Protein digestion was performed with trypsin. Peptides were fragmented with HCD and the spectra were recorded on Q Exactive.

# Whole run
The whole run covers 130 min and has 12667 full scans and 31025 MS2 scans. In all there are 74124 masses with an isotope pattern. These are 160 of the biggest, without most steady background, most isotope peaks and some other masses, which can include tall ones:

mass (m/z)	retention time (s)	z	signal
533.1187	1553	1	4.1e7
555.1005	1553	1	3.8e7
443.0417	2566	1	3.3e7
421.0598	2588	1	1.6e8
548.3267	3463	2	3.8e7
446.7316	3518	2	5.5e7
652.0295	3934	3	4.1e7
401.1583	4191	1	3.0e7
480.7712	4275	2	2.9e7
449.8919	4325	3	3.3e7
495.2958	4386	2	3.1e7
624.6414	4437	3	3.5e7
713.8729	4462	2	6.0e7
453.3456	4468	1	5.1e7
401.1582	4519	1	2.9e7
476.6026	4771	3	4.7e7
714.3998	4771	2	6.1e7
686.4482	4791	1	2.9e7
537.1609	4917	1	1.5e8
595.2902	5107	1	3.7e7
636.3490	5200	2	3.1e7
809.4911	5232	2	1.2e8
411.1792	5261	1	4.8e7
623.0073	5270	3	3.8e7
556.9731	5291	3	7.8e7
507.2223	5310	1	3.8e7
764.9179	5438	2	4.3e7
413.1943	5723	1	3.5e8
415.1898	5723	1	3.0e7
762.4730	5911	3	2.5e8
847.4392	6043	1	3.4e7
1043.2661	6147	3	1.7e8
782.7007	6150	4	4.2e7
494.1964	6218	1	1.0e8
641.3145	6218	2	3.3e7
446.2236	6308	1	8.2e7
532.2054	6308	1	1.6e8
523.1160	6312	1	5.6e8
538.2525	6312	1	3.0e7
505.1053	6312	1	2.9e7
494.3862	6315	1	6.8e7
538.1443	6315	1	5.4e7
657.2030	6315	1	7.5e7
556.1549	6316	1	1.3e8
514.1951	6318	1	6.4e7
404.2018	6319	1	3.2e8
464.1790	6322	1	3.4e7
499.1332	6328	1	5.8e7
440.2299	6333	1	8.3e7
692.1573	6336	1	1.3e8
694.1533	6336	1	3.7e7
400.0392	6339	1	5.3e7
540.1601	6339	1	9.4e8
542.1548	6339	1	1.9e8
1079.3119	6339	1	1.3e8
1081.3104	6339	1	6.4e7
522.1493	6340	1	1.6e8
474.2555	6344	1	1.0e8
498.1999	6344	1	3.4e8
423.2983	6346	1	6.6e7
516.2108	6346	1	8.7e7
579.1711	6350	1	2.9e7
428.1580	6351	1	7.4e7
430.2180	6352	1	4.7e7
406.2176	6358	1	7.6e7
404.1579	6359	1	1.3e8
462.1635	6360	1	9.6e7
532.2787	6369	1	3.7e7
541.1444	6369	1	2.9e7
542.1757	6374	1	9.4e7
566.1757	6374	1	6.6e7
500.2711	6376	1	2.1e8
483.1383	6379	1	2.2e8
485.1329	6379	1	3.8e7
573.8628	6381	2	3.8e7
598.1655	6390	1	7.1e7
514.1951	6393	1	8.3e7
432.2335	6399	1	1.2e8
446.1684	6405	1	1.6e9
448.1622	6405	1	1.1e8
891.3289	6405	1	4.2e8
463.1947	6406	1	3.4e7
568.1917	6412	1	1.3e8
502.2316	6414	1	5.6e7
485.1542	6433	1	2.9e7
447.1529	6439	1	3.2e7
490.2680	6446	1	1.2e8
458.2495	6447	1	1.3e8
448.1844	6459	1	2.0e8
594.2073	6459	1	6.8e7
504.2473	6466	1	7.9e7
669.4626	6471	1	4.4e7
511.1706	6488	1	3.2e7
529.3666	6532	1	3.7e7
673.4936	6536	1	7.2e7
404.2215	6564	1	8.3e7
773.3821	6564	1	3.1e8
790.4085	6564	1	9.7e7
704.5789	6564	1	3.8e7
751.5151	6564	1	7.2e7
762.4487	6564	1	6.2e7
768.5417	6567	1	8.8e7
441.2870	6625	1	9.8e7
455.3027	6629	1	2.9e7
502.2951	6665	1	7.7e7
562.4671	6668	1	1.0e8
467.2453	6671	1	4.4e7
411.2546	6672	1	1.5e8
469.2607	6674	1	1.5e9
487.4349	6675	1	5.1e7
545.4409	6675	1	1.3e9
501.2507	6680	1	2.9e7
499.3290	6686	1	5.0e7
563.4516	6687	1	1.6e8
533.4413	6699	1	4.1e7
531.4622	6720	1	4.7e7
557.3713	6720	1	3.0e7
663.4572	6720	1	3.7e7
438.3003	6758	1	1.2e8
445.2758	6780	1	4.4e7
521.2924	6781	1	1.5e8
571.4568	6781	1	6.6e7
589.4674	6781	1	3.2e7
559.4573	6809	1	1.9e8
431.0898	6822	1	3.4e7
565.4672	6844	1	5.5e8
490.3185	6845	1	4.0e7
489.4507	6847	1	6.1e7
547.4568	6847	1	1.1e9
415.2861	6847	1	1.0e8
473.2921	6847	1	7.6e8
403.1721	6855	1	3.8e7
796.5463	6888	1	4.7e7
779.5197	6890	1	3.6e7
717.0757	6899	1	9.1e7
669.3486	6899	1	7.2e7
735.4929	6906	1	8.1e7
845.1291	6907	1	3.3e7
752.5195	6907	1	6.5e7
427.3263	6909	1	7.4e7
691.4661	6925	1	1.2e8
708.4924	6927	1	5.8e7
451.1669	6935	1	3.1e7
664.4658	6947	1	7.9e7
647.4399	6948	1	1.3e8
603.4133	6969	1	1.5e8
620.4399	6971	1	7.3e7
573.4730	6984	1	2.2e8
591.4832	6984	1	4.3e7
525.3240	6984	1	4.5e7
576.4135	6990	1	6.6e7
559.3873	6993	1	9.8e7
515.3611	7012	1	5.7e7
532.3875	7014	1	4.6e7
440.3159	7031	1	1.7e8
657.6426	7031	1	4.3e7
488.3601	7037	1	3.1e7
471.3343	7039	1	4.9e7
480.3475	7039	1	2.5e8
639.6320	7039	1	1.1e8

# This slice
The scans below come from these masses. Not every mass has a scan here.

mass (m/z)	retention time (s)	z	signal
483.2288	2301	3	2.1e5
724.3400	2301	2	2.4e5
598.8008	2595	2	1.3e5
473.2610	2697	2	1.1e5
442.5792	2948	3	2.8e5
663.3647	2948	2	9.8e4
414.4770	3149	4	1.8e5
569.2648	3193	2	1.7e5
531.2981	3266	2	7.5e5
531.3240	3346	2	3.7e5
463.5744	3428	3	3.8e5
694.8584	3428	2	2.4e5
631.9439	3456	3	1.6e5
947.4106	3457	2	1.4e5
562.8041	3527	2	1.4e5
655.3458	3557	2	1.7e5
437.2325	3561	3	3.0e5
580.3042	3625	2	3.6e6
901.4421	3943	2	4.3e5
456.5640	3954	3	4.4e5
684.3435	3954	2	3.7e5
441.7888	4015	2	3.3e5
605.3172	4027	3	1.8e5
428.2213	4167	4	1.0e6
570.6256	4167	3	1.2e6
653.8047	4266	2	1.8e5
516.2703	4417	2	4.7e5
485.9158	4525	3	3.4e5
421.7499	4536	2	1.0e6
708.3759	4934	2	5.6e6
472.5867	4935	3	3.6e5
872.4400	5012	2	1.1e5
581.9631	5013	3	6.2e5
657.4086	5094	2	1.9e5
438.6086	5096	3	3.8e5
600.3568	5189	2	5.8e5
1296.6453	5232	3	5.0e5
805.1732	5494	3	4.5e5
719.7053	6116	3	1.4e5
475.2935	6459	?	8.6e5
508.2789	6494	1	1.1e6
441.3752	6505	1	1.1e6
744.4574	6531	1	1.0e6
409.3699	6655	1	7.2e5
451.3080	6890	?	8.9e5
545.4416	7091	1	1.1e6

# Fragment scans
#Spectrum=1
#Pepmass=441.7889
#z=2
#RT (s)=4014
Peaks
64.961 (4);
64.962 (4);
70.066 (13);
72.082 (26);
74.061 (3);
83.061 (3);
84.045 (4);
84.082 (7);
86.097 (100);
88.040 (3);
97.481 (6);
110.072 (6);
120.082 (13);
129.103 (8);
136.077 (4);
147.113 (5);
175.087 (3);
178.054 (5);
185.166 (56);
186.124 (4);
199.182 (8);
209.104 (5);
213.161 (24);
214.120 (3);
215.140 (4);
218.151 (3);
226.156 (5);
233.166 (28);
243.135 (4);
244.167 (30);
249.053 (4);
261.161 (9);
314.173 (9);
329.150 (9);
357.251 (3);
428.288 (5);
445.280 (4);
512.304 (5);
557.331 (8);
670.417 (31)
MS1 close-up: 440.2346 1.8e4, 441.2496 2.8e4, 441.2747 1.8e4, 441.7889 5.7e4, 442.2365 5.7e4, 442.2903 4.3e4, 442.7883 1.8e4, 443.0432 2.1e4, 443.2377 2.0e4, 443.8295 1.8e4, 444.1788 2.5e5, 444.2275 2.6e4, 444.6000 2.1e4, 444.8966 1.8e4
Interpretation: LVLEALPK (near certain)
Assigned peaks: Imm-P at 70.066; Imm-V at 72.082; Imm-E-H2O at 84.045; Imm-K-NH3 at 84.082; Imm-L/I at 86.097; y1-H2O at 129.103; y1 at 147.113; a2 at 185.166; b2 at 213.161; int LE-CO at 215.140; y2-H2O at 226.156; int LE at 243.135; y2 at 244.167; int LEA at 314.173; y3 at 357.251; y4 at 428.288; y5 at 557.331; y6 at 670.417

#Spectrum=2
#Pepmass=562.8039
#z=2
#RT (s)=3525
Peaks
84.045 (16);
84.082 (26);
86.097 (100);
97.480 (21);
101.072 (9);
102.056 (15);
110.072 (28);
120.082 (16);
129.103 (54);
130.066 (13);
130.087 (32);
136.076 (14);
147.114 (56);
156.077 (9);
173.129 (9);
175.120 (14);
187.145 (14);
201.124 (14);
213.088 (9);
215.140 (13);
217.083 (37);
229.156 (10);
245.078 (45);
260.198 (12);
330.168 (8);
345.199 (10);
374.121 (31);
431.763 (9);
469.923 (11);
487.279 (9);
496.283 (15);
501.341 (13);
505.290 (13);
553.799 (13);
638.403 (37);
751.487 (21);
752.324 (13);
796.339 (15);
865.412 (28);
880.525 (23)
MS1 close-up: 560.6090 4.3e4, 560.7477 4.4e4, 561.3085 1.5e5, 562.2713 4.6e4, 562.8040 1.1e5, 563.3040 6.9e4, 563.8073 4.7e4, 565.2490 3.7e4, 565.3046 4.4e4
Interpretation: DEELHQLLK (near certain)
Assigned peaks: Imm-E-H2O at 84.045; Imm-K-NH3 at 84.082; Imm-L/I at 86.097; Imm-Q at 101.072; Imm-E at 102.056; Imm-H at 110.072; y1-H2O at 129.103; y1-NH3 at 130.087; y1 at 147.114; a2 at 217.083; b2 at 245.078; y2 at 260.198; b3 at 374.121; y7-H2O++ at 431.763; y8-H2O++ at 496.283; y4 at 501.341; y8++ at 505.290; precursor-H2O++ at 553.799; y5 at 638.403; y6 at 751.487; b6 at 752.324; b7 at 865.412; y7 at 880.525

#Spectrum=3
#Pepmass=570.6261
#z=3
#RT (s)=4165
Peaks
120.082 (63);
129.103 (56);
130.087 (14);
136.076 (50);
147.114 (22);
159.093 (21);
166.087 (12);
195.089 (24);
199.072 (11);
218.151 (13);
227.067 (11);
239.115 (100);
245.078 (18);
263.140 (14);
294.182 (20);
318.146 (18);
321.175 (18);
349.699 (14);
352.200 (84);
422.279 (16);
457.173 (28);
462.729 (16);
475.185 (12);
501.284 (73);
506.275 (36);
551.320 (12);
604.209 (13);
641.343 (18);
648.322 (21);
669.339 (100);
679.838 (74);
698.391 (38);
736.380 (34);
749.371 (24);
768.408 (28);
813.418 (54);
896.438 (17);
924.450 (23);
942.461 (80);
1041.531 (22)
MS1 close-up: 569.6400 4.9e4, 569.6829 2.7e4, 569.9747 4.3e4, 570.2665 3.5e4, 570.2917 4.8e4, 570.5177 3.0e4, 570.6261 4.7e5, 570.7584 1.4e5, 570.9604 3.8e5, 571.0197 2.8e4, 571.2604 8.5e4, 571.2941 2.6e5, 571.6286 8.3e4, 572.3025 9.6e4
Interpretation: THLPGYVEDFEKFK (near certain)
Assigned peaks: Imm-F at 120.082; y1-H2O at 129.103; y1-NH3 at 130.087; Imm-Y at 136.076; y1 at 147.114; int ED-H2O at 227.067; b2 at 239.115; int ED at 245.078; int YV at 263.140; y2 at 294.182; int PGY at 318.146; y5++ at 349.699; b3 at 352.200; y3 at 422.279; y7-H2O++ at 462.729; b5 at 506.275; y4 at 551.320; a6 at 641.343; b6 at 669.339; y11++ at 679.838; y5 at 698.391; y12++ at 736.380; b7 at 768.408; y6 at 813.418; y7-H2O at 924.450; y7 at 942.461; y8 at 1041.531

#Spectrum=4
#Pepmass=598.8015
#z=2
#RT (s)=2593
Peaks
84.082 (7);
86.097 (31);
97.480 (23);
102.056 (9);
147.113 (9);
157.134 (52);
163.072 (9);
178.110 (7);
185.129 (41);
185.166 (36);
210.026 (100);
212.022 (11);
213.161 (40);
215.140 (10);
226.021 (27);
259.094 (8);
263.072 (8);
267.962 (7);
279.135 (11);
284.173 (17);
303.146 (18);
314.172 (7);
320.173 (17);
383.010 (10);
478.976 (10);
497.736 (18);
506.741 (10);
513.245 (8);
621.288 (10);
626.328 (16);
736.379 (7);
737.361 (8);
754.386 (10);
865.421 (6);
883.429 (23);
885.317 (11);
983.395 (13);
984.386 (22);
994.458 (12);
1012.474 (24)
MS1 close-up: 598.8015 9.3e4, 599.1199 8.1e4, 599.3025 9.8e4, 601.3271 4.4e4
Interpretation: ALEEQLNDHK (near certain)
Assigned peaks: Imm-K-NH3 at 84.082; Imm-L/I at 86.097; Imm-E at 102.056; y1 at 147.113; a2 at 157.134; b2 at 185.129; int EE at 259.094; y2 at 284.173; b3 at 314.172; y8-H2O++ at 497.736; y8++ at 506.741; y4 at 513.245; y5 at 626.328; y6-H2O at 736.379; y6-NH3 at 737.361; y6 at 754.386; y7-H2O at 865.421; y7 at 883.429; y8-H2O at 994.458; y8 at 1012.474

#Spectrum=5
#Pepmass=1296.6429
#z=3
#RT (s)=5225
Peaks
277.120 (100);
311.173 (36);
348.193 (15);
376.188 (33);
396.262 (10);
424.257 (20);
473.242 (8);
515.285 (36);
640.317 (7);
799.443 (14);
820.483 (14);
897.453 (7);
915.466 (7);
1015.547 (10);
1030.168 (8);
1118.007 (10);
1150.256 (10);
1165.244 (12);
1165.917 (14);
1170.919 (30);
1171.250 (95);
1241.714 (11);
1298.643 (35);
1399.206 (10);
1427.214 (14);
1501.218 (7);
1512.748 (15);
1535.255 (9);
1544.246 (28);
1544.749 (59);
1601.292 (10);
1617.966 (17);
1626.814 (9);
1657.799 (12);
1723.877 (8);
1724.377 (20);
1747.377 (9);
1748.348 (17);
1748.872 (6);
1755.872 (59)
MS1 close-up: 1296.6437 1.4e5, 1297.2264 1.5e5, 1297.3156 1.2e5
Interpretation: not identified

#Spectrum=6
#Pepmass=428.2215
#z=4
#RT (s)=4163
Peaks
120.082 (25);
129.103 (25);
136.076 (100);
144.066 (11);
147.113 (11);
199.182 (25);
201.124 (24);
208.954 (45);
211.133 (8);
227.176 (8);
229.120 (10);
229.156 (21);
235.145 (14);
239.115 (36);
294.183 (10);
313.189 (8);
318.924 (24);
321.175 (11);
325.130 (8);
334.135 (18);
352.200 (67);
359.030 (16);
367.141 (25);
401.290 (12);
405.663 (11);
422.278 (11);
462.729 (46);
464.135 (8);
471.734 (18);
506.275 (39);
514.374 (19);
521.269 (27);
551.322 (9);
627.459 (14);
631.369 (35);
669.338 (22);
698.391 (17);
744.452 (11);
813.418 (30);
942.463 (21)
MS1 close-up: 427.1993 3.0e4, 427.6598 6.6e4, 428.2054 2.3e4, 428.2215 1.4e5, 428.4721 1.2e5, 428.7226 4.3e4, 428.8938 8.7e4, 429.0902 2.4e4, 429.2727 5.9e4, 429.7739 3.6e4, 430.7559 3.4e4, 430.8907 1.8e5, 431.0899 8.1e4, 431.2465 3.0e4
Same neutral mass as scan 3, in a different charge state and at about the same time. Recurring here: that scan's b6, y1, y2, y3, y4, y5, y6 and y7.
Interpretation: THLPGYVEDFEKFK (near certain)
Assigned peaks: Imm-F at 120.082; y1-H2O at 129.103; Imm-Y at 136.076; y1 at 147.113; int VE-CO at 201.124; int VE at 229.120; b2 at 239.115; y2 at 294.183; b3 at 352.200; y3 at 422.278; y7-H2O++ at 462.729; y7++ at 471.734; b5 at 506.275; y8++ at 521.269; y4 at 551.322; b6 at 669.338; y5 at 698.391; y6 at 813.418; y7 at 942.463

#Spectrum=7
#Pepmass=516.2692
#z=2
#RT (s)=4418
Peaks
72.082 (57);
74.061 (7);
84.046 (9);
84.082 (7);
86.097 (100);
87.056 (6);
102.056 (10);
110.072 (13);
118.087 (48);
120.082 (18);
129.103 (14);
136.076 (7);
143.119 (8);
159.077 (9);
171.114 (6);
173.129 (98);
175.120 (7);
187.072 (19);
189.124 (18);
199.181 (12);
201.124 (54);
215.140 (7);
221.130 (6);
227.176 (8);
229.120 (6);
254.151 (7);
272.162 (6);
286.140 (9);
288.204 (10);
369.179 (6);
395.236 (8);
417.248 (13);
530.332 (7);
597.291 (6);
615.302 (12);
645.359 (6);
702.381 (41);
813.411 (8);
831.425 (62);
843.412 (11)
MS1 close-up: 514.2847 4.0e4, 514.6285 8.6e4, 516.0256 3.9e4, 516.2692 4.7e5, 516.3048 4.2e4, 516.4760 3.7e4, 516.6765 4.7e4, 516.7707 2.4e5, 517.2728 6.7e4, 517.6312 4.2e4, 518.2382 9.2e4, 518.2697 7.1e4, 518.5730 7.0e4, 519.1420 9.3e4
Interpretation: SLEGDIERL (very likely)
Assigned peaks: Imm-E-H2O at 84.046; Imm-L/I at 86.097; Imm-E at 102.056; int EG-CO at 159.077; a2 at 173.129; int EG at 187.072; b2 at 201.124; int DI at 229.120; int GDI at 286.140; y2 at 288.204; b4-H2O at 369.179; y3 at 417.248; y4 at 530.332; b6-H2O at 597.291; b6 at 615.302; y5 at 645.359; y6 at 702.381; y7-H2O at 813.411; y7 at 831.425

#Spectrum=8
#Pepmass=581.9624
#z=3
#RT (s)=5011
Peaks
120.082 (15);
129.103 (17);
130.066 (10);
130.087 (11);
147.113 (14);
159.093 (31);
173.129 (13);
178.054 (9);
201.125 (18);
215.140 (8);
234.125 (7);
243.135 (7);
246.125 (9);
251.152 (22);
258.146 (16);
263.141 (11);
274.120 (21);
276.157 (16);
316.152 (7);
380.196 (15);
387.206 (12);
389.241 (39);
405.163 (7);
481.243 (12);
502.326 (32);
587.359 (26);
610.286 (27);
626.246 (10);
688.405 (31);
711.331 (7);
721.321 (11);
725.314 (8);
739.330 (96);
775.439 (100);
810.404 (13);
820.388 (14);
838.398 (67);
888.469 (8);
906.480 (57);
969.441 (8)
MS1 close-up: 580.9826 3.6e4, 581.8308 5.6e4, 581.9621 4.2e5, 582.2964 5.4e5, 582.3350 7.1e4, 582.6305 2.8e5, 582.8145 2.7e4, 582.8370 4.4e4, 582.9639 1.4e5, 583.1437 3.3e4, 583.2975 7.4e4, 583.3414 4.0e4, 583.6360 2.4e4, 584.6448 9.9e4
Interpretation: LHETEEVMSWILEK (near certain)
Assigned peaks: y1-H2O at 129.103; y1-NH3 at 130.087; y1 at 147.113; Imm-W at 159.093; int LE-CO at 215.140; int LE at 243.135; int SW-CO at 246.125; b2 at 251.152; y2-H2O at 258.146; int SW at 274.120; y2 at 276.157; b3 at 380.196; int SWI at 387.206; y3 at 389.241; int MSW at 405.163; b4 at 481.243; y4 at 502.326; b5 at 610.286; y5 at 688.405; a6 at 711.331; b6-H2O at 721.321; b6 at 739.330; y6 at 775.439; a7 at 810.404; b7-H2O at 820.388; b7 at 838.398; y7-H2O at 888.469; y7 at 906.480; b8 at 969.441

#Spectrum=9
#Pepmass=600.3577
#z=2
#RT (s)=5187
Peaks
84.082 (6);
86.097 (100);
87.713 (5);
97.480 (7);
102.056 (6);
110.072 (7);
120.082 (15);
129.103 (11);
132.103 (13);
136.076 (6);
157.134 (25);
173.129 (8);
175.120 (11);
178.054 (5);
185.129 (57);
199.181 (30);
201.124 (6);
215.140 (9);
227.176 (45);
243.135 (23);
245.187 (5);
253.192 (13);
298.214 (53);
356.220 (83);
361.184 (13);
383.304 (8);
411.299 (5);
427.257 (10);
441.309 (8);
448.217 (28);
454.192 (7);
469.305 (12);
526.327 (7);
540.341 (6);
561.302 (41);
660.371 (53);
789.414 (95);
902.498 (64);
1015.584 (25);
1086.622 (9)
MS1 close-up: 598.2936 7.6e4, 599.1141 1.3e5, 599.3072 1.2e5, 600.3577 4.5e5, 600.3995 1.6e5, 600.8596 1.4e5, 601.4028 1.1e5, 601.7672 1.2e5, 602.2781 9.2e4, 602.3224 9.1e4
Interpretation: IALLEVLSGER (near certain)
Assigned peaks: Imm-L/I at 86.097; Imm-E at 102.056; a2 at 157.134; int LS-CO at 173.129; y1 at 175.120; b2 at 185.129; int LL-CO at 199.181; int LS at 201.124; int LE-CO at 215.140; int LL at 227.176; int LE at 243.135; b3 at 298.214; int LLE at 356.220; y3 at 361.184; a4 at 383.304; b4 at 411.299; int ALLE at 427.257; y4 at 448.217; b5 at 540.341; y5 at 561.302; y6 at 660.371; y7 at 789.414; y8 at 902.498; y9 at 1015.584; y10 at 1086.622

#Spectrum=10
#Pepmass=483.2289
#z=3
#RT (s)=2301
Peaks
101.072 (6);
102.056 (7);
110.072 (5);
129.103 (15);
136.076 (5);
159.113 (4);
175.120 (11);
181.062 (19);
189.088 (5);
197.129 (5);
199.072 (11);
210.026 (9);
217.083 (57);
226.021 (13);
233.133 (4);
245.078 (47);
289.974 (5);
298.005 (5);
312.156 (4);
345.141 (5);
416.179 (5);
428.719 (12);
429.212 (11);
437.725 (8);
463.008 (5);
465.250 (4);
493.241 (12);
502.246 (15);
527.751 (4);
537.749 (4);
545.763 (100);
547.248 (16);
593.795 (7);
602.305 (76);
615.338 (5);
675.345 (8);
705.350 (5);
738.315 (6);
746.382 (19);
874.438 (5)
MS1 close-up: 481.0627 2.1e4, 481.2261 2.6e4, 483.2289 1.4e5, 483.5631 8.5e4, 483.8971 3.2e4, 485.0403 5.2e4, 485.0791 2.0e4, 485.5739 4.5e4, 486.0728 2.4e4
Interpretation: DEISEQAKENER (near certain)
Assigned peaks: Imm-Q at 101.072; Imm-E at 102.056; y1 at 175.120; a2 at 217.083; b2 at 245.078; int SEQ at 345.141; int SEQA at 416.179; y7-H2O++ at 428.719; y7-NH3++ at 429.212; y7++ at 437.725; y8-H2O++ at 493.241; y8++ at 502.246; y9++ at 545.763; y4 at 547.248; y10-NH3++ at 593.795; y10++ at 602.305; y5 at 675.345; y6 at 746.382; y7 at 874.438

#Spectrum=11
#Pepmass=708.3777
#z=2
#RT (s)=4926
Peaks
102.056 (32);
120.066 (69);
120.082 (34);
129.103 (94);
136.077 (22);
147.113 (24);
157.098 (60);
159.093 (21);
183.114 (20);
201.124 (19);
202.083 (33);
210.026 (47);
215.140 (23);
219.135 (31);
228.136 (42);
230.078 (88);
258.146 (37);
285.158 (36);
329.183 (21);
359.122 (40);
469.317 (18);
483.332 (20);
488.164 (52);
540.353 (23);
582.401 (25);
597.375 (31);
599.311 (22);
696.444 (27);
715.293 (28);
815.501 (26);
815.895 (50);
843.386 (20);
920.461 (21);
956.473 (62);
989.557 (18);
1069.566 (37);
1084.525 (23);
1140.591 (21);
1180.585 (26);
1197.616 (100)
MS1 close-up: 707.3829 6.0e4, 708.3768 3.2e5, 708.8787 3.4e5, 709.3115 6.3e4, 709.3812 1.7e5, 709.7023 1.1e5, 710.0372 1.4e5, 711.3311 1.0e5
Interpretation: NDEELNKLLAGVT (near certain)
Assigned peaks: y1-H2O at 102.056; y1 at 120.066; int GV-CO at 129.103; int GV at 157.098; y2-H2O at 201.124; a2 at 202.083; y2 at 219.135; int LN at 228.136; b2 at 230.078; y3-H2O at 258.146; y4-H2O at 329.183; b3 at 359.122; int LNKL at 469.317; b4 at 488.164; b11++ at 599.311; b6 at 715.293; y8 at 815.501; b7 at 843.386; b8 at 956.473; b9 at 1069.566; b10 at 1140.591; b11-NH3 at 1180.585; b11 at 1197.616

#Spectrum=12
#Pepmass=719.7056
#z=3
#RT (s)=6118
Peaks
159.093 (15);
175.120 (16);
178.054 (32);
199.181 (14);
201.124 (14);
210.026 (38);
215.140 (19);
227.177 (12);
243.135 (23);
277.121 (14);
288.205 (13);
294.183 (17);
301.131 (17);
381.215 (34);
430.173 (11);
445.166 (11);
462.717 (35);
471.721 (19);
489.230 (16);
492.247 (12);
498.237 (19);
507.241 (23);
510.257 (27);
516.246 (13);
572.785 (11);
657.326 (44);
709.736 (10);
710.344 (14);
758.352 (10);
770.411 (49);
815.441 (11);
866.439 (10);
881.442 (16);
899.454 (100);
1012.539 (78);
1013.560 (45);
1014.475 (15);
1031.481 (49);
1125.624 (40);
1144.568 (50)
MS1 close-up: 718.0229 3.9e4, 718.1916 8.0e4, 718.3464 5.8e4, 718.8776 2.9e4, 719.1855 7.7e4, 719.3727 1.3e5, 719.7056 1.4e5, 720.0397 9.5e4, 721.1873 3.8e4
Interpretation: YHEQLSTTALIELFESFK as its M+1 isotope (near certain)
Assigned peaks: int LI-CO at 199.181; int LS at 201.124; int IE-CO at 215.140; int LI at 227.177; int IE at 243.135; int FE at 277.121; y2 at 294.183; b2 at 301.131; y3 at 381.215; b3 at 430.173; b8-H2O++ at 471.721; y4-H2O at 492.247; b9-H2O++ at 507.241; y4 at 510.257; b9++ at 516.246; b10++ at 572.785; y5 at 657.326; b6 at 758.352; y6 at 770.411; y7-H2O at 881.442; y7 at 899.454; y8 at 1012.539; b9 at 1031.481; y9 at 1125.624; b10 at 1144.568

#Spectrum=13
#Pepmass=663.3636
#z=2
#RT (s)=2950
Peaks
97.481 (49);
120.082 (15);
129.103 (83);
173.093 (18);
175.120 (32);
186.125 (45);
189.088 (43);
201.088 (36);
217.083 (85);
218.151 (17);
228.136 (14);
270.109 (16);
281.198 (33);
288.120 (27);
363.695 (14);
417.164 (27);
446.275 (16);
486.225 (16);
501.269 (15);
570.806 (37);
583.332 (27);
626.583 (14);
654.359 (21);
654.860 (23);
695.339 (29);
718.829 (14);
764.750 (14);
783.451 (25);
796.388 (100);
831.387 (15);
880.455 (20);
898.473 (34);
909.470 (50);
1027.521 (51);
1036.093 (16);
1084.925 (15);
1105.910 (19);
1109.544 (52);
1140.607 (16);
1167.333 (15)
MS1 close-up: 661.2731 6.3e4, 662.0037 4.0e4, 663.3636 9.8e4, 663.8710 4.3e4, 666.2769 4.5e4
Interpretation: GKLEDSLHTVAR (near certain)
Assigned peaks: y1 at 175.120; b2 at 186.125; b3-H2O at 281.198; y4 at 446.275; y10++ at 570.806; y5 at 583.332; precursor-H2O++ at 654.359; precursor-H2O++ M+1 at 654.860; y7 at 783.451; b8 at 880.455; y8 at 898.473; y9 at 1027.521; y10 at 1140.607

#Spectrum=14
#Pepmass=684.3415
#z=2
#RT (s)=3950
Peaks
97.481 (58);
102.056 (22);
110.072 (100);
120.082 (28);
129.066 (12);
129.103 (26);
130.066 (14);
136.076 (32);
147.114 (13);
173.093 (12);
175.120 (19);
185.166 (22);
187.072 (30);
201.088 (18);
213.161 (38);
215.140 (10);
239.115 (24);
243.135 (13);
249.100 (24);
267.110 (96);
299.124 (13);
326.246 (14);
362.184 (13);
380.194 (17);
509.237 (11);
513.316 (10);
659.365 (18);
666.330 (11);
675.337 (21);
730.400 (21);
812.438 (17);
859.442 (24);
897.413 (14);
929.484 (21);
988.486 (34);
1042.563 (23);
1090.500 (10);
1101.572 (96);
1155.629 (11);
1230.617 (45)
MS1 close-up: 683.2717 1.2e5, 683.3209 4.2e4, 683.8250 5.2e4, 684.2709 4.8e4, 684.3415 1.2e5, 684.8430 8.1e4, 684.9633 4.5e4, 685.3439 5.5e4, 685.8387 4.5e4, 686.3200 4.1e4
Interpretation: HELEEAWANLR (near certain)
Assigned peaks: Imm-E at 102.056; Imm-H at 110.072; int EA-CO at 173.093; y1 at 175.120; int EA at 201.088; int EL-CO at 215.140; a2 at 239.115; int EL at 243.135; b2-H2O at 249.100; b2 at 267.110; b3-H2O at 362.184; b3 at 380.194; b4 at 509.237; y5 at 659.365; precursor-H2O++ at 675.337; y6 at 730.400; y7 at 859.442; y8 at 988.486; y9 at 1101.572; y10 at 1230.617

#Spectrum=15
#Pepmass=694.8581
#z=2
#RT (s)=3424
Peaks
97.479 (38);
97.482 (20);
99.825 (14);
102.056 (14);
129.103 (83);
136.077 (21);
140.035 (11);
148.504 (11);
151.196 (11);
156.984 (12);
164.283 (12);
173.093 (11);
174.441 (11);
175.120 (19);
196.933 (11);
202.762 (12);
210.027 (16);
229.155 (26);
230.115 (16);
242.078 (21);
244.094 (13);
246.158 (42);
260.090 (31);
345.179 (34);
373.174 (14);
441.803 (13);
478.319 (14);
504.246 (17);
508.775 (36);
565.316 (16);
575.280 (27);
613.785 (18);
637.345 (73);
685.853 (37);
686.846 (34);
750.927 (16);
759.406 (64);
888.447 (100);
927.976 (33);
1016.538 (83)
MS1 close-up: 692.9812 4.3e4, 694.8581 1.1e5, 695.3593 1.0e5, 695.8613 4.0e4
Interpretation: DSGIKEALAEEAR (near certain)
Assigned peaks: Imm-E at 102.056; y1 at 175.120; b3-H2O at 242.078; y2 at 246.158; b3 at 260.090; a4 at 345.179; b4 at 373.174; y4 at 504.246; y9++ at 508.775; y10++ at 565.316; y5 at 575.280; y12++ at 637.345; precursor-H2O++ at 685.853; y7 at 759.406; y8 at 888.447; y9 at 1016.538

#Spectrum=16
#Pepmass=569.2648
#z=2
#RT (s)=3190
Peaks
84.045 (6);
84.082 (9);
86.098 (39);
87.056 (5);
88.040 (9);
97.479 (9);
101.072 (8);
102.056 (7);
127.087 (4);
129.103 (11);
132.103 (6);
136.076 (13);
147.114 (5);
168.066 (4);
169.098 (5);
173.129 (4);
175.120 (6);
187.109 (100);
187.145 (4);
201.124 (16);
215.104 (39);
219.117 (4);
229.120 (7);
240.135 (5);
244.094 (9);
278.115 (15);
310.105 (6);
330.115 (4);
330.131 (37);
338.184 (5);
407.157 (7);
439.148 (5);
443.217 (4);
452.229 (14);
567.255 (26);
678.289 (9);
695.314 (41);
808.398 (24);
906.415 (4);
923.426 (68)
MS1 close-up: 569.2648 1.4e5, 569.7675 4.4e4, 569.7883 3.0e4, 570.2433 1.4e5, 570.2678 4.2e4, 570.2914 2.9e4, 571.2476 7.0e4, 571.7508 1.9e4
Interpretation: DVDLQDNYR (near certain)
Assigned peaks: Imm-Q-NH3 at 84.045; Imm-L/I at 86.098; Imm-N at 87.056; a1 at 88.040; Imm-Q at 101.072; Imm-Y at 136.076; y1 at 175.120; a2 at 187.109; int DL-CO at 201.124; b2 at 215.104; int DL at 229.120; int QD at 244.094; int NY at 278.115; b3 at 330.131; y2 at 338.184; b4 at 443.217; y3 at 452.229; y4 at 567.255; y5-NH3 at 678.289; y5 at 695.314; y6 at 808.398; y7 at 923.426

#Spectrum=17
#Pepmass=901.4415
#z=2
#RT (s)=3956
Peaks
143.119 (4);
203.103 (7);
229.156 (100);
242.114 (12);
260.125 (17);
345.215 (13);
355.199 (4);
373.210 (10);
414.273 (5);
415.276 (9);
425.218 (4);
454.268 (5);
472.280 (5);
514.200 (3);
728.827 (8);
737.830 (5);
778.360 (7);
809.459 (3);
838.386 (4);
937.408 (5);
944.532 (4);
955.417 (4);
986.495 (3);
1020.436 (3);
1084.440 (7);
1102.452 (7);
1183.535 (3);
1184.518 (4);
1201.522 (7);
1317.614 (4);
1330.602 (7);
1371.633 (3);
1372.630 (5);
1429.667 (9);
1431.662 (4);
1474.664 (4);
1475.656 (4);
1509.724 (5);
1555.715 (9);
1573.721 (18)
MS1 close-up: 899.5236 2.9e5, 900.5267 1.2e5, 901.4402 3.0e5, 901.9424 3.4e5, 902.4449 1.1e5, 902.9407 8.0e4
Interpretation: TTGIVM(+15.99)DSGDGVSHTVPI (very likely)
Assigned peaks: b2 at 203.103; y2 at 229.156; b3-H2O at 242.114; b3 at 260.125; a4 at 345.215; b4-H2O at 355.199; b4 at 373.210; int VSHT at 425.218; b5-H2O at 454.268; b5 at 472.280; b15-H2O++ at 728.827; b15++ at 737.830; b16-H2O++ at 778.360; y8 at 809.459; y13 at 1330.602; y14 at 1429.667; b15 at 1474.664; b15 M+1 at 1475.656; b16-CH4SO at 1509.724; b16-H2O at 1555.715; b16 at 1573.721

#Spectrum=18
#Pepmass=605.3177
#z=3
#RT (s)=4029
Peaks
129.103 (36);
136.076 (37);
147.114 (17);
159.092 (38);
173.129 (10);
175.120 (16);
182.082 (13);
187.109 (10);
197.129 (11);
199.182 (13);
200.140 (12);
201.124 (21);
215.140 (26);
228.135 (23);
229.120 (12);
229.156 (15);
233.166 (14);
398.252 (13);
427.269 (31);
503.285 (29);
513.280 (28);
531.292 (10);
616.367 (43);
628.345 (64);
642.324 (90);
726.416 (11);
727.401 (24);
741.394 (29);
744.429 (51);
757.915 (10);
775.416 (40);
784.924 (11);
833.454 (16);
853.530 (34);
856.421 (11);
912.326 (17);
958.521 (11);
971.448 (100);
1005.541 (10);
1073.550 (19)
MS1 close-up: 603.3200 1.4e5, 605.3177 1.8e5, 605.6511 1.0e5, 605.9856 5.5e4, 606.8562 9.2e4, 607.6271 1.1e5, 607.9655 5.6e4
Interpretation: RLQDEVDDVQLNLEK (near certain)
Assigned peaks: y1-H2O at 129.103; y1 at 147.114; int VQ-CO at 200.140; int EV-CO at 201.124; int VQ at 228.135; int EV at 229.120; b3 at 398.252; y4 at 503.285; b4 at 513.280; y5 at 616.367; b5 at 642.324; y6-H2O at 726.416; y6-NH3 at 727.401; b6 at 741.394; y6 at 744.429; b7 at 856.421; y8 at 958.521; b8 at 971.448; y9 at 1073.550

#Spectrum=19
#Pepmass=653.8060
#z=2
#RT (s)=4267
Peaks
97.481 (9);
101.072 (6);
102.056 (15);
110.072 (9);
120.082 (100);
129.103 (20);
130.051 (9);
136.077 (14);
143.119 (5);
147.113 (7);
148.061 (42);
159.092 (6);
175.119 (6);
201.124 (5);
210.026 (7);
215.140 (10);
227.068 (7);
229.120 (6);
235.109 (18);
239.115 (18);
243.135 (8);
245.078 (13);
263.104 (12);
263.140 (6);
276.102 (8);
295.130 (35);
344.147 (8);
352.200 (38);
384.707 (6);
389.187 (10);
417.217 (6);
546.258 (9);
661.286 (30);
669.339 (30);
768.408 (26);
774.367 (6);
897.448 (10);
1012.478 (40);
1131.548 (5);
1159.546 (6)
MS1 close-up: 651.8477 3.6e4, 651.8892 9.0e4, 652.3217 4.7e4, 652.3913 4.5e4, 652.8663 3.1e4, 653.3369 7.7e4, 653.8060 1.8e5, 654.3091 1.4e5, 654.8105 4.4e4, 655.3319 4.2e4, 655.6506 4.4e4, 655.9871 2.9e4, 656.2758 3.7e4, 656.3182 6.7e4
Compared with scan 3, this peptide measures about 403.26 Da lighter. Shared peaks include that scan's b2, b3, b6 and b7. Shifted by that mass: scan 3's y4 to 148.061 (y1 here), y5 to 295.130 (y2 here).
Interpretation: THLPGYVEDFE (near certain)
Assigned peaks: Imm-E at 102.056; Imm-H at 110.072; Imm-F at 120.082; y1-H2O at 130.051; Imm-Y at 136.077; y1 at 148.061; int VE-CO at 201.124; int ED-H2O at 227.068; int VE at 229.120; int DF-CO at 235.109; b2 at 239.115; int ED at 245.078; int DF at 263.104; int YV at 263.140; y2 at 295.130; int VED at 344.147; b3 at 352.200; b7++ at 384.707; int PGYV at 417.217; int PGYVE at 546.258; int PGYVED at 661.286; b6 at 669.339; b7 at 768.408; b8 at 897.448; b9 at 1012.478; a10 at 1131.548; b10 at 1159.546

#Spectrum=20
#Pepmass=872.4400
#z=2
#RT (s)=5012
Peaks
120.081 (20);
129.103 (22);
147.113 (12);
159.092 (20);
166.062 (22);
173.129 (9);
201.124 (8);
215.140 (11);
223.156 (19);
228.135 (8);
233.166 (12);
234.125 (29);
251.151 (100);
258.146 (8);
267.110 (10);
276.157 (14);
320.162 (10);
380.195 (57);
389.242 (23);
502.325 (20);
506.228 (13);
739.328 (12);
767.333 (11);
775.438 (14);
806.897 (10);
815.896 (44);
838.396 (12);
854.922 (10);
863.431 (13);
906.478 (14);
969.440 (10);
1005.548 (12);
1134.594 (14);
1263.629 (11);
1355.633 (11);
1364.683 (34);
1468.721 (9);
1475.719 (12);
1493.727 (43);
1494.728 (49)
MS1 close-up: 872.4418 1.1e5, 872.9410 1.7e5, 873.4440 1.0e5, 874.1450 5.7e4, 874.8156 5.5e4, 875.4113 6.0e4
Same neutral mass as scan 8, at another charge and at about the same time. Recurring here: scan 8's b7, b8, y1, y2, y3, y4, y6 and y7.
Interpretation: LHETEEVMSWILEK (near certain)
Assigned peaks: y1-H2O at 129.103; y1 at 147.113; Imm-W at 159.092; a2 at 223.156; b2 at 251.151; y2-H2O at 258.146; int HE at 267.110; y2 at 276.157; b3 at 380.195; y3 at 389.242; y4 at 502.325; b6 at 739.328; y6 at 775.438; y13-H2O++ at 806.897; y13++ at 815.896; b7 at 838.396; precursor-H2O++ at 863.431; y7 at 906.478; b8 at 969.440; y8 at 1005.548; y9 at 1134.594; y10 at 1263.629; b11 at 1355.633; y11 at 1364.683; b12 at 1468.721; y12-H2O at 1475.719; y12 at 1493.727; y12 M+1 at 1494.728

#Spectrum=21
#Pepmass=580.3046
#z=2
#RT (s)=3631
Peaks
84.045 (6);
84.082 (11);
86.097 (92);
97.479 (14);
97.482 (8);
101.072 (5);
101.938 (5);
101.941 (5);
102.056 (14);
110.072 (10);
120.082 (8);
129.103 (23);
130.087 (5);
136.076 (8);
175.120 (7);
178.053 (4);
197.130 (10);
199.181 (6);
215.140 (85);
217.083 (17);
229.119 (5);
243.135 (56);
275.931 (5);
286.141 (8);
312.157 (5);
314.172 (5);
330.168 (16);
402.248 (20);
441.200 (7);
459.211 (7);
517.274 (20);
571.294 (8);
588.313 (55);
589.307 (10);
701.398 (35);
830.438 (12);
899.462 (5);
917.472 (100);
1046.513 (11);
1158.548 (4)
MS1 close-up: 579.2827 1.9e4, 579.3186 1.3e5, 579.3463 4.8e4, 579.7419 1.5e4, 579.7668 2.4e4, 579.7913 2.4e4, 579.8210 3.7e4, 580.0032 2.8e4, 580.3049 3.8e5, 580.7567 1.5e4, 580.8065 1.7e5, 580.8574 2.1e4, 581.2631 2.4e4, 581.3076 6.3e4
Interpretation: LESELADINR (near certain)
Assigned peaks: Imm-E-H2O at 84.045; Imm-L/I at 86.097; Imm-E at 102.056; y1 at 175.120; a2 at 215.140; int ES at 217.083; int DI at 229.119; b2 at 243.135; b3-H2O at 312.157; int ELA at 314.172; b3 at 330.168; y3 at 402.248; b4-H2O at 441.200; b4 at 459.211; y4 at 517.274; precursor-H2O++ at 571.294; y5 at 588.313; y6 at 701.398; y7 at 830.438; y8-H2O at 899.462; y8 at 917.472; y9 at 1046.513

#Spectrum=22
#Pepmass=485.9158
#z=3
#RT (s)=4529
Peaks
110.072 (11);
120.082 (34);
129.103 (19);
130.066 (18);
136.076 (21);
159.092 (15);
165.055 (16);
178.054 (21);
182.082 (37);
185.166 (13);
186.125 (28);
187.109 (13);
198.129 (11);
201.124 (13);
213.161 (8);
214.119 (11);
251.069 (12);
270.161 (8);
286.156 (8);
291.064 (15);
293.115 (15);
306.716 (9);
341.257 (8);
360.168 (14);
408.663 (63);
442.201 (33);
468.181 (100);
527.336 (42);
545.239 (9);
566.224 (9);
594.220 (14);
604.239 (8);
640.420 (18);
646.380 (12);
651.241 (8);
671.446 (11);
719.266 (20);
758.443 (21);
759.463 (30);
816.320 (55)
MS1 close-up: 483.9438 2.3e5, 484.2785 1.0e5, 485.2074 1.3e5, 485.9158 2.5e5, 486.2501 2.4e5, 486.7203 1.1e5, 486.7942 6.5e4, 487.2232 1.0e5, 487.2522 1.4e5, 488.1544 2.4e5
Interpretation: KLVWIPDDEHGF (near certain)
Assigned peaks: Imm-H at 110.072; Imm-F at 120.082; Imm-W at 159.092; b3 at 341.257; y3 at 360.168; y7++ at 408.663; b4 at 527.336; int PDDEH at 594.220; y5 at 604.239; b5 at 640.420; int PDDEHG at 651.241; y6 at 719.266; y7 at 816.320

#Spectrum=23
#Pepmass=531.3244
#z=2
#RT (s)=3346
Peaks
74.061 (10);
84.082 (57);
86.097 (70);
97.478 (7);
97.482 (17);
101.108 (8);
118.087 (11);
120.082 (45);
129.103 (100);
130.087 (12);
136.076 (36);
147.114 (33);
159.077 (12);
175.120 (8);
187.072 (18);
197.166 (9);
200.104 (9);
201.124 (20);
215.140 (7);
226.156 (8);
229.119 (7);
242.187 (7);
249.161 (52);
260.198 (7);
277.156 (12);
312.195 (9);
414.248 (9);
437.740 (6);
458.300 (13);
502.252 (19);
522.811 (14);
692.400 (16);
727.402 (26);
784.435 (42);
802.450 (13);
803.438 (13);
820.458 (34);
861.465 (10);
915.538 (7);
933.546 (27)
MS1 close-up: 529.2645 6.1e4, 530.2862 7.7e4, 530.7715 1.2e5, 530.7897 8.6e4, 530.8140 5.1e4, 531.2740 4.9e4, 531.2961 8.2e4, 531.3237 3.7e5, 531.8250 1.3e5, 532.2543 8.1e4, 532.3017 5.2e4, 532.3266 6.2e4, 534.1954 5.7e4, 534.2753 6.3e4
Interpretation: KIQSFPTLK (near certain)
Assigned peaks: Imm-T at 74.061; Imm-K-NH3 at 84.082; Imm-L/I at 86.097; a1 at 101.108; Imm-F at 120.082; y1-H2O at 129.103; y1-NH3 at 130.087; y1 at 147.114; int TL at 215.140; b2 at 242.187; y2 at 260.198; int PTL at 312.195; y4 at 458.300; precursor-NH3++ at 522.811; y6 at 692.400; b7-H2O at 784.435; b7 at 802.450; y7-NH3 at 803.438; y7 at 820.458; b8 at 915.538; y8 at 933.546

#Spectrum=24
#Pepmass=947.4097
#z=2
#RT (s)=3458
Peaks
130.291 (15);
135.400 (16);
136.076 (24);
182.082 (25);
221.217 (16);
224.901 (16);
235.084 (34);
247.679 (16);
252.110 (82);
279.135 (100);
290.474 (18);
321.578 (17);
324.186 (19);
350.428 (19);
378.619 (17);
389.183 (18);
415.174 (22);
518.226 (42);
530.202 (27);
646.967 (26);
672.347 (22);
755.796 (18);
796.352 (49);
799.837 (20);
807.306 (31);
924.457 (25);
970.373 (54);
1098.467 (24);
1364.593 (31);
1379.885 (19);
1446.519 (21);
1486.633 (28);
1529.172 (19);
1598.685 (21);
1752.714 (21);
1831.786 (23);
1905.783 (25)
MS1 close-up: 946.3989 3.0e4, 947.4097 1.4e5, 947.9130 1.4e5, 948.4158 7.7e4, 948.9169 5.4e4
Interpretation: NHYDNYYKPYQEPY (near certain)
Assigned peaks: Imm-Y at 136.076; y1 at 182.082; b2-NH3 at 235.084; b2 at 252.110; y2 at 279.135; int PYQ at 389.183; b3 at 415.174; y4-H2O at 518.226; b4 at 530.202; y6 at 796.352; b12-NH3++ at 799.837; b6 at 807.306; y7 at 924.457; b7 at 970.373; b8 at 1098.467; b11 at 1486.633

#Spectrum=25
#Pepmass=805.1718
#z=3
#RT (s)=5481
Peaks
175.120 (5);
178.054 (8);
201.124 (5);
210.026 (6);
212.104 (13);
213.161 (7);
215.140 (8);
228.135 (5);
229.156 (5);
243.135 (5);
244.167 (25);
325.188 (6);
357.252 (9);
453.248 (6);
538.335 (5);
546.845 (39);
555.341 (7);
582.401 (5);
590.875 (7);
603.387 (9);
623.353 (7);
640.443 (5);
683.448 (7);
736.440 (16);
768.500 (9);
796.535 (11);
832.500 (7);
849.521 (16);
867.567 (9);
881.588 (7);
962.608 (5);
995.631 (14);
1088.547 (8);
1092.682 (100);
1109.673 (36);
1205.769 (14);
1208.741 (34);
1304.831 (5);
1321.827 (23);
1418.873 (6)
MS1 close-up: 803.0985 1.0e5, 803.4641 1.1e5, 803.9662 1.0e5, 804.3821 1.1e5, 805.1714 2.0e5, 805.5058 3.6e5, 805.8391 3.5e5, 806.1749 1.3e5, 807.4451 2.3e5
Interpretation: KLLAGVTIAQGGVLPNIQAVLLPK (near certain)
Assigned peaks: int VT at 201.124; int PN at 212.104; int VL at 213.161; int TI at 215.140; int NI at 228.135; y2 at 244.167; int LPN at 325.188; y3 at 357.252; int PNIQ at 453.248; y10-NH3++ at 538.335; y10++ at 546.845; b12++ at 555.341; b6 at 582.401; y11++ at 603.387; int PNIQAV at 623.353; y6 at 640.443; b7 at 683.448; y7 at 768.500; b8 at 796.535; b9 at 867.567; y8 at 881.588; b10 at 995.631; y10 at 1092.682; b12 at 1109.673; y11 at 1205.769; b13 at 1208.741; y12 at 1304.831; b14 at 1321.827; b15 at 1418.873

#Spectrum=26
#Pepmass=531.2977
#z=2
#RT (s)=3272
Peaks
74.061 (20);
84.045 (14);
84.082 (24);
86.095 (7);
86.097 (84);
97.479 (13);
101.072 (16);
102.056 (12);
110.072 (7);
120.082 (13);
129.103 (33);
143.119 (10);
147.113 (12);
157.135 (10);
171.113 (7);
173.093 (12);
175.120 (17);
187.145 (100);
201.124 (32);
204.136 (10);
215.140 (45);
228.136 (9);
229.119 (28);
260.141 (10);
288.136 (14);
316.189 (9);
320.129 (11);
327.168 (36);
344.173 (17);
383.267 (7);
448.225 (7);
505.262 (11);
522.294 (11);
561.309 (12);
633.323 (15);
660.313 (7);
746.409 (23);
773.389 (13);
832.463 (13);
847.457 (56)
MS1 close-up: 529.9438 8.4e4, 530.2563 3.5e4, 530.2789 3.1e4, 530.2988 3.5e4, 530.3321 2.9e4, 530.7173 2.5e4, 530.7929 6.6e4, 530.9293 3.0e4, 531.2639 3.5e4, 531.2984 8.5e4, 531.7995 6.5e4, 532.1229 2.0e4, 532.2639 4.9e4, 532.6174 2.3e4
Interpretation: TLTLQEATGK (near certain)
Assigned peaks: a1 at 74.061; Imm-E-H2O at 84.045; Imm-K-NH3 at 84.082; Imm-L/I at 86.097; Imm-Q at 101.072; Imm-E at 102.056; y1-H2O at 129.103; y1 at 147.113; int AT at 173.093; a2 at 187.145; y2 at 204.136; b2 at 215.140; b3 at 316.189; y5 at 505.262; precursor-H2O++ at 522.294; y6 at 633.323; y7 at 746.409; y8 at 847.457

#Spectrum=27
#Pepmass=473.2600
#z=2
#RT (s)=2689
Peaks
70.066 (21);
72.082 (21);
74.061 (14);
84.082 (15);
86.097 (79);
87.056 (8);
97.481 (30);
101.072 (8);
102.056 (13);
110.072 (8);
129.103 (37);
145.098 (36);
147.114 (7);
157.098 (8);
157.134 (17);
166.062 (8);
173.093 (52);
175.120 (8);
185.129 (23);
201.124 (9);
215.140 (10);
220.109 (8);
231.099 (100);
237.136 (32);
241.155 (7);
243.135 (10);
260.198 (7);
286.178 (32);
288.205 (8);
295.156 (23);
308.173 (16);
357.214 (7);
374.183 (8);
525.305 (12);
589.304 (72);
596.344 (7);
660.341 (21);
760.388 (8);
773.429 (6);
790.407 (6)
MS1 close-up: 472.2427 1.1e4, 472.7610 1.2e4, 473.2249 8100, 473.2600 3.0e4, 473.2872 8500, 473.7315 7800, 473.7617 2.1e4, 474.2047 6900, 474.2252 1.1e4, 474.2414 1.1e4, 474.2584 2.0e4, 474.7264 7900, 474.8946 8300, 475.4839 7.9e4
Interpretation: TALAPPTM(+15.99)K (near certain)
Assigned peaks: Imm-P at 70.066; a1 at 74.061; Imm-K-NH3 at 84.082; Imm-L/I at 86.097; y1-H2O at 129.103; a2 at 145.098; y1 at 147.114; int AL-CO at 157.134; b2 at 173.093; int AL at 185.129; b3 at 286.178; y5++ at 295.156; b4 at 357.214; y5-CH4SO at 525.305; y5 at 589.304; y6-CH4SO at 596.344; y6 at 660.341; y7 at 773.429

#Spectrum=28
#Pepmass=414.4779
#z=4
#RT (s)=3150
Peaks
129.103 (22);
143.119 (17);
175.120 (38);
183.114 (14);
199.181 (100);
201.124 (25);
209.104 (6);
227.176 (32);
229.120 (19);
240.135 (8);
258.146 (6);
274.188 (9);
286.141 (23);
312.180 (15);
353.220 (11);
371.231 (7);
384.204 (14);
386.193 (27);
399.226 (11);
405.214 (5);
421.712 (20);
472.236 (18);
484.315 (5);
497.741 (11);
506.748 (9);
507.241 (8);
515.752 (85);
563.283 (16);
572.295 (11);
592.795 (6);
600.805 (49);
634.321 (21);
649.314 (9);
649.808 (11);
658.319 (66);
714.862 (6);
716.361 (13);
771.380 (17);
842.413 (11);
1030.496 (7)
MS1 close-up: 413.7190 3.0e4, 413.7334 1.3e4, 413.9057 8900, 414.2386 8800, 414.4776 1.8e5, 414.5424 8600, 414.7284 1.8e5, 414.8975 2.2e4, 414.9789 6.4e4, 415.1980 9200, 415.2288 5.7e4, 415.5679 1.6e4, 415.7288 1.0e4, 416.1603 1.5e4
Interpretation: LLLDGISTAHANHHR (near certain)
Assigned peaks: y1 at 175.120; int IS-H2O at 183.114; a2 at 199.181; int IS at 201.124; int AH at 209.104; b2 at 227.176; int LD at 229.120; int GIS-H2O at 240.135; int GIS at 258.146; int LDG at 286.141; y2 at 312.180; y6++ at 386.193; int LLDG at 399.226; y7++ at 421.712; y8++ at 472.236; y9-H2O++ at 506.748; y9-NH3++ at 507.241; y9++ at 515.752; y4 at 563.283; y10++ at 572.295; y11++ at 600.805; y5 at 634.321; y12-H2O++ at 649.314; y12-NH3++ at 649.808; y12++ at 658.319; y13++ at 714.862; y6 at 771.380; y7 at 842.413; y9 at 1030.496

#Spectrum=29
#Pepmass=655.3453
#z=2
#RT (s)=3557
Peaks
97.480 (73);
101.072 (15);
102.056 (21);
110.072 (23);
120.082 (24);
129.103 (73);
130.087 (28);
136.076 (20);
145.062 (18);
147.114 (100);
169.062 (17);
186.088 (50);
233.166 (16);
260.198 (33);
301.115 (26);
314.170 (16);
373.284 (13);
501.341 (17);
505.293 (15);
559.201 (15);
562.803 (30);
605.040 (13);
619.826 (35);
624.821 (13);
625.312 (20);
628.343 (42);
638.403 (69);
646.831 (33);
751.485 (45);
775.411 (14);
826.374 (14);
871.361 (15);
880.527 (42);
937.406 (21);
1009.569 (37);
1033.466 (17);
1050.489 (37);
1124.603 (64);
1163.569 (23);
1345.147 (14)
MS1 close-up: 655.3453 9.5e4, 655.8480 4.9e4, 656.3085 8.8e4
Against scan 2, this peptide measures about 185.08 Da heavier. Shared peaks include scan 2's y1, y2, y4, y5, y6, y7 and y8++. Shifted by that mass: that scan's b3 to 559.201 (b5 here), b6 to 937.406 (b8 here), b7 to 1050.489 (b9 here).
Interpretation: ANDEELHQLLK (near certain)
Assigned peaks: Imm-Q at 101.072; Imm-E at 102.056; Imm-H at 110.072; y1-H2O at 129.103; y1-NH3 at 130.087; y1 at 147.114; b2-NH3 at 169.062; b2 at 186.088; y2 at 260.198; b3 at 301.115; y3 at 373.284; y4 at 501.341; y8++ at 505.293; b5 at 559.201; y9++ at 562.803; y10++ at 619.826; y5 at 638.403; precursor-NH3++ at 646.831; y6 at 751.485; y7 at 880.527; b8 at 937.406; y8 at 1009.569; b9-NH3 at 1033.466; b9 at 1050.489; y9 at 1124.603; b10 at 1163.569

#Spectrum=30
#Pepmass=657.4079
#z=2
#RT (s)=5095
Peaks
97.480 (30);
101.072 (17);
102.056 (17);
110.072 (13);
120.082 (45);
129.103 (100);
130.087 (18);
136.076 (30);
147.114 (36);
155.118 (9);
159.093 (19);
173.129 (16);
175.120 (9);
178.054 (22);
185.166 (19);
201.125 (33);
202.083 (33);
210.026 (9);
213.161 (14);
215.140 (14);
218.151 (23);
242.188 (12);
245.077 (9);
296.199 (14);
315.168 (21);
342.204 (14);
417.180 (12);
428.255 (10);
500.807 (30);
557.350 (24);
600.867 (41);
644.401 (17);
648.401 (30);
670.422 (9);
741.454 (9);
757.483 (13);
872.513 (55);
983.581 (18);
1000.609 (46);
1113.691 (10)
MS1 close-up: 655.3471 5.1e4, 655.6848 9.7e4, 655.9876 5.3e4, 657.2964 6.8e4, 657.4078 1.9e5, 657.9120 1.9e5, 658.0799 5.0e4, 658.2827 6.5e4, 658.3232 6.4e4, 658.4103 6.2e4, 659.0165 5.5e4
Interpretation: LSIKDLALELAK (near certain)
Assigned peaks: Imm-E at 102.056; y1-H2O at 129.103; y1-NH3 at 130.087; y1 at 147.114; a2 at 173.129; b2 at 201.125; y2 at 218.151; int IK at 242.188; b3-H2O at 296.199; int KDLA at 428.255; y9++ at 500.807; y10++ at 557.350; y11++ at 600.867; y6 at 644.401; precursor-H2O++ at 648.401; b6 at 670.422; b7 at 741.454; y7 at 757.483; y8 at 872.513; b9 at 983.581; y9 at 1000.609; y10 at 1113.691

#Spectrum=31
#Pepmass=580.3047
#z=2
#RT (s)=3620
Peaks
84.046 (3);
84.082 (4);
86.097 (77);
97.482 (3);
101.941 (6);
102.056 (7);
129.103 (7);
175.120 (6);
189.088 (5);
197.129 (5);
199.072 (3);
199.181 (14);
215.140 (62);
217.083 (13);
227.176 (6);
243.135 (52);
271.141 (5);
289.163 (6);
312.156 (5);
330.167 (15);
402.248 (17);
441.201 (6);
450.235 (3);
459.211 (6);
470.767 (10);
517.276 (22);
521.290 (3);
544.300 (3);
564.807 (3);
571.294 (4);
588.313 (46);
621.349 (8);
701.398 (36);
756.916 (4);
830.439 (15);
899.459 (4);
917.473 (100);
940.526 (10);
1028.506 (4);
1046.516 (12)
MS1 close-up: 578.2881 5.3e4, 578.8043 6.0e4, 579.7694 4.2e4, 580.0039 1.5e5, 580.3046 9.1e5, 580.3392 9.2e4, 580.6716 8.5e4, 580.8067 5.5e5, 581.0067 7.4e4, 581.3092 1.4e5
The same precursor as scan 21 and at about the same time. Shared peaks include scan 21's y1, y3, y4, y5, y6, y7, y8 and y9.
Interpretation: LESELADINR (near certain)
Assigned peaks: Imm-E-H2O at 84.046; Imm-L/I at 86.097; Imm-E at 102.056; y1 at 175.120; int ES-CO at 189.088; int ES-H2O at 199.072; a2 at 215.140; int ES at 217.083; b2 at 243.135; y2 at 289.163; b3-H2O at 312.156; b3 at 330.167; y3 at 402.248; b4-H2O at 441.201; y8-H2O++ at 450.235; b4 at 459.211; y4 at 517.276; precursor-H2O++ at 571.294; y5 at 588.313; y6 at 701.398; y7 at 830.439; y8-H2O at 899.459; y8 at 917.473; y9-H2O at 1028.506; y9 at 1046.516

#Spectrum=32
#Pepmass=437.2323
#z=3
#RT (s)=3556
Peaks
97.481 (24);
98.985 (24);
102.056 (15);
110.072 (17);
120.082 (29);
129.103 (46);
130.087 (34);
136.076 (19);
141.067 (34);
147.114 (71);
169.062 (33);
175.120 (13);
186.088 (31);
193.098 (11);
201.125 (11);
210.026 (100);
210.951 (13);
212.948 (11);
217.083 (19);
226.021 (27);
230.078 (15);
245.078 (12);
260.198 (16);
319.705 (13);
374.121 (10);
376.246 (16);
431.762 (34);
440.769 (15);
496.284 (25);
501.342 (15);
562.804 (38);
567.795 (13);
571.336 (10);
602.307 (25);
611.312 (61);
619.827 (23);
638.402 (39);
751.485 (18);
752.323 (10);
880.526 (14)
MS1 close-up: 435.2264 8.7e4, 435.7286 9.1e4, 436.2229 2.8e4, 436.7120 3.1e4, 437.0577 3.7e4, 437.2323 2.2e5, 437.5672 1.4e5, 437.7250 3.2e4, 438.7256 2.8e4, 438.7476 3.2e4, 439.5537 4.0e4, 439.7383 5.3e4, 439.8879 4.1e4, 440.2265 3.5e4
The same neutral mass as scan 29, in a different charge state and at about the same time. Shared peaks include scan 29's y1, y2, y4, y5, y6, y7, y9++ and y10++.
Interpretation: ANDEELHQLLK (near certain)
Assigned peaks: Imm-E at 102.056; Imm-H at 110.072; y1-H2O at 129.103; y1-NH3 at 130.087; y1 at 147.114; b2-NH3 at 169.062; b2 at 186.088; int DE-CO at 217.083; int ND at 230.078; int DE at 245.078; y2 at 260.198; y5++ at 319.705; int DEE at 374.121; y6++ at 376.246; y7-H2O++ at 431.762; y7++ at 440.769; y8-H2O++ at 496.284; y4 at 501.342; y9++ at 562.804; y10-NH3++ at 611.312; y10++ at 619.827; y5 at 638.402; y6 at 751.485; y7 at 880.526

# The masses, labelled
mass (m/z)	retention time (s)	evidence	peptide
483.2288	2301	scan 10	DEISEQAKENER
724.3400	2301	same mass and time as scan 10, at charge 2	DEISEQAKENER
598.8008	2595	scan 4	ALEEQLNDHK
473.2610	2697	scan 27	TALAPPTM(+15.99)K
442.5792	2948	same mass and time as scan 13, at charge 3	GKLEDSLHTVAR
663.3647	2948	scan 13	GKLEDSLHTVAR
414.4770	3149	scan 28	LLLDGISTAHANHHR
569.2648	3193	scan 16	DVDLQDNYR
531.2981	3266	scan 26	TLTLQEATGK
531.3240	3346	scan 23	KIQSFPTLK
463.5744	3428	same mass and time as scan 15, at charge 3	DSGIKEALAEEAR
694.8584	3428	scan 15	DSGIKEALAEEAR
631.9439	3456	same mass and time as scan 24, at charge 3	NHYDNYYKPYQEPY
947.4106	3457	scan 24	NHYDNYYKPYQEPY
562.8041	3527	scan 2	DEELHQLLK
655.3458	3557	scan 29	ANDEELHQLLK
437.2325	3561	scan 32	ANDEELHQLLK
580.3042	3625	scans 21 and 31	LESELADINR
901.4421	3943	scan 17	TTGIVM(+15.99)DSGDGVSHTVPI
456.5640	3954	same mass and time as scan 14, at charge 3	HELEEAWANLR
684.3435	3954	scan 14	HELEEAWANLR
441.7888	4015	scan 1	LVLEALPK
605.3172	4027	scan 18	RLQDEVDDVQLNLEK
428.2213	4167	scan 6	THLPGYVEDFEKFK
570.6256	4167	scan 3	THLPGYVEDFEKFK
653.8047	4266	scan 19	THLPGYVEDFE
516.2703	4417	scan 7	SLEGDIERL
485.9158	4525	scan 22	KLVWIPDDEHGF
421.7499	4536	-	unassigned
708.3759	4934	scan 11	NDEELNKLLAGVT
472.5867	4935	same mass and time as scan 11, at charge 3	NDEELNKLLAGVT
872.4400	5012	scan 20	LHETEEVMSWILEK
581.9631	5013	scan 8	LHETEEVMSWILEK
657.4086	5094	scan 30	LSIKDLALELAK
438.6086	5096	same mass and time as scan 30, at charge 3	LSIKDLALELAK
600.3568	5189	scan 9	IALLEVLSGER
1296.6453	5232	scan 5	unassigned
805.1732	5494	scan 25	KLLAGVTIAQGGVLPNIQAVLLPK
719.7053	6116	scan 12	YHEQLSTTALIELFESFK as its M+1 isotope
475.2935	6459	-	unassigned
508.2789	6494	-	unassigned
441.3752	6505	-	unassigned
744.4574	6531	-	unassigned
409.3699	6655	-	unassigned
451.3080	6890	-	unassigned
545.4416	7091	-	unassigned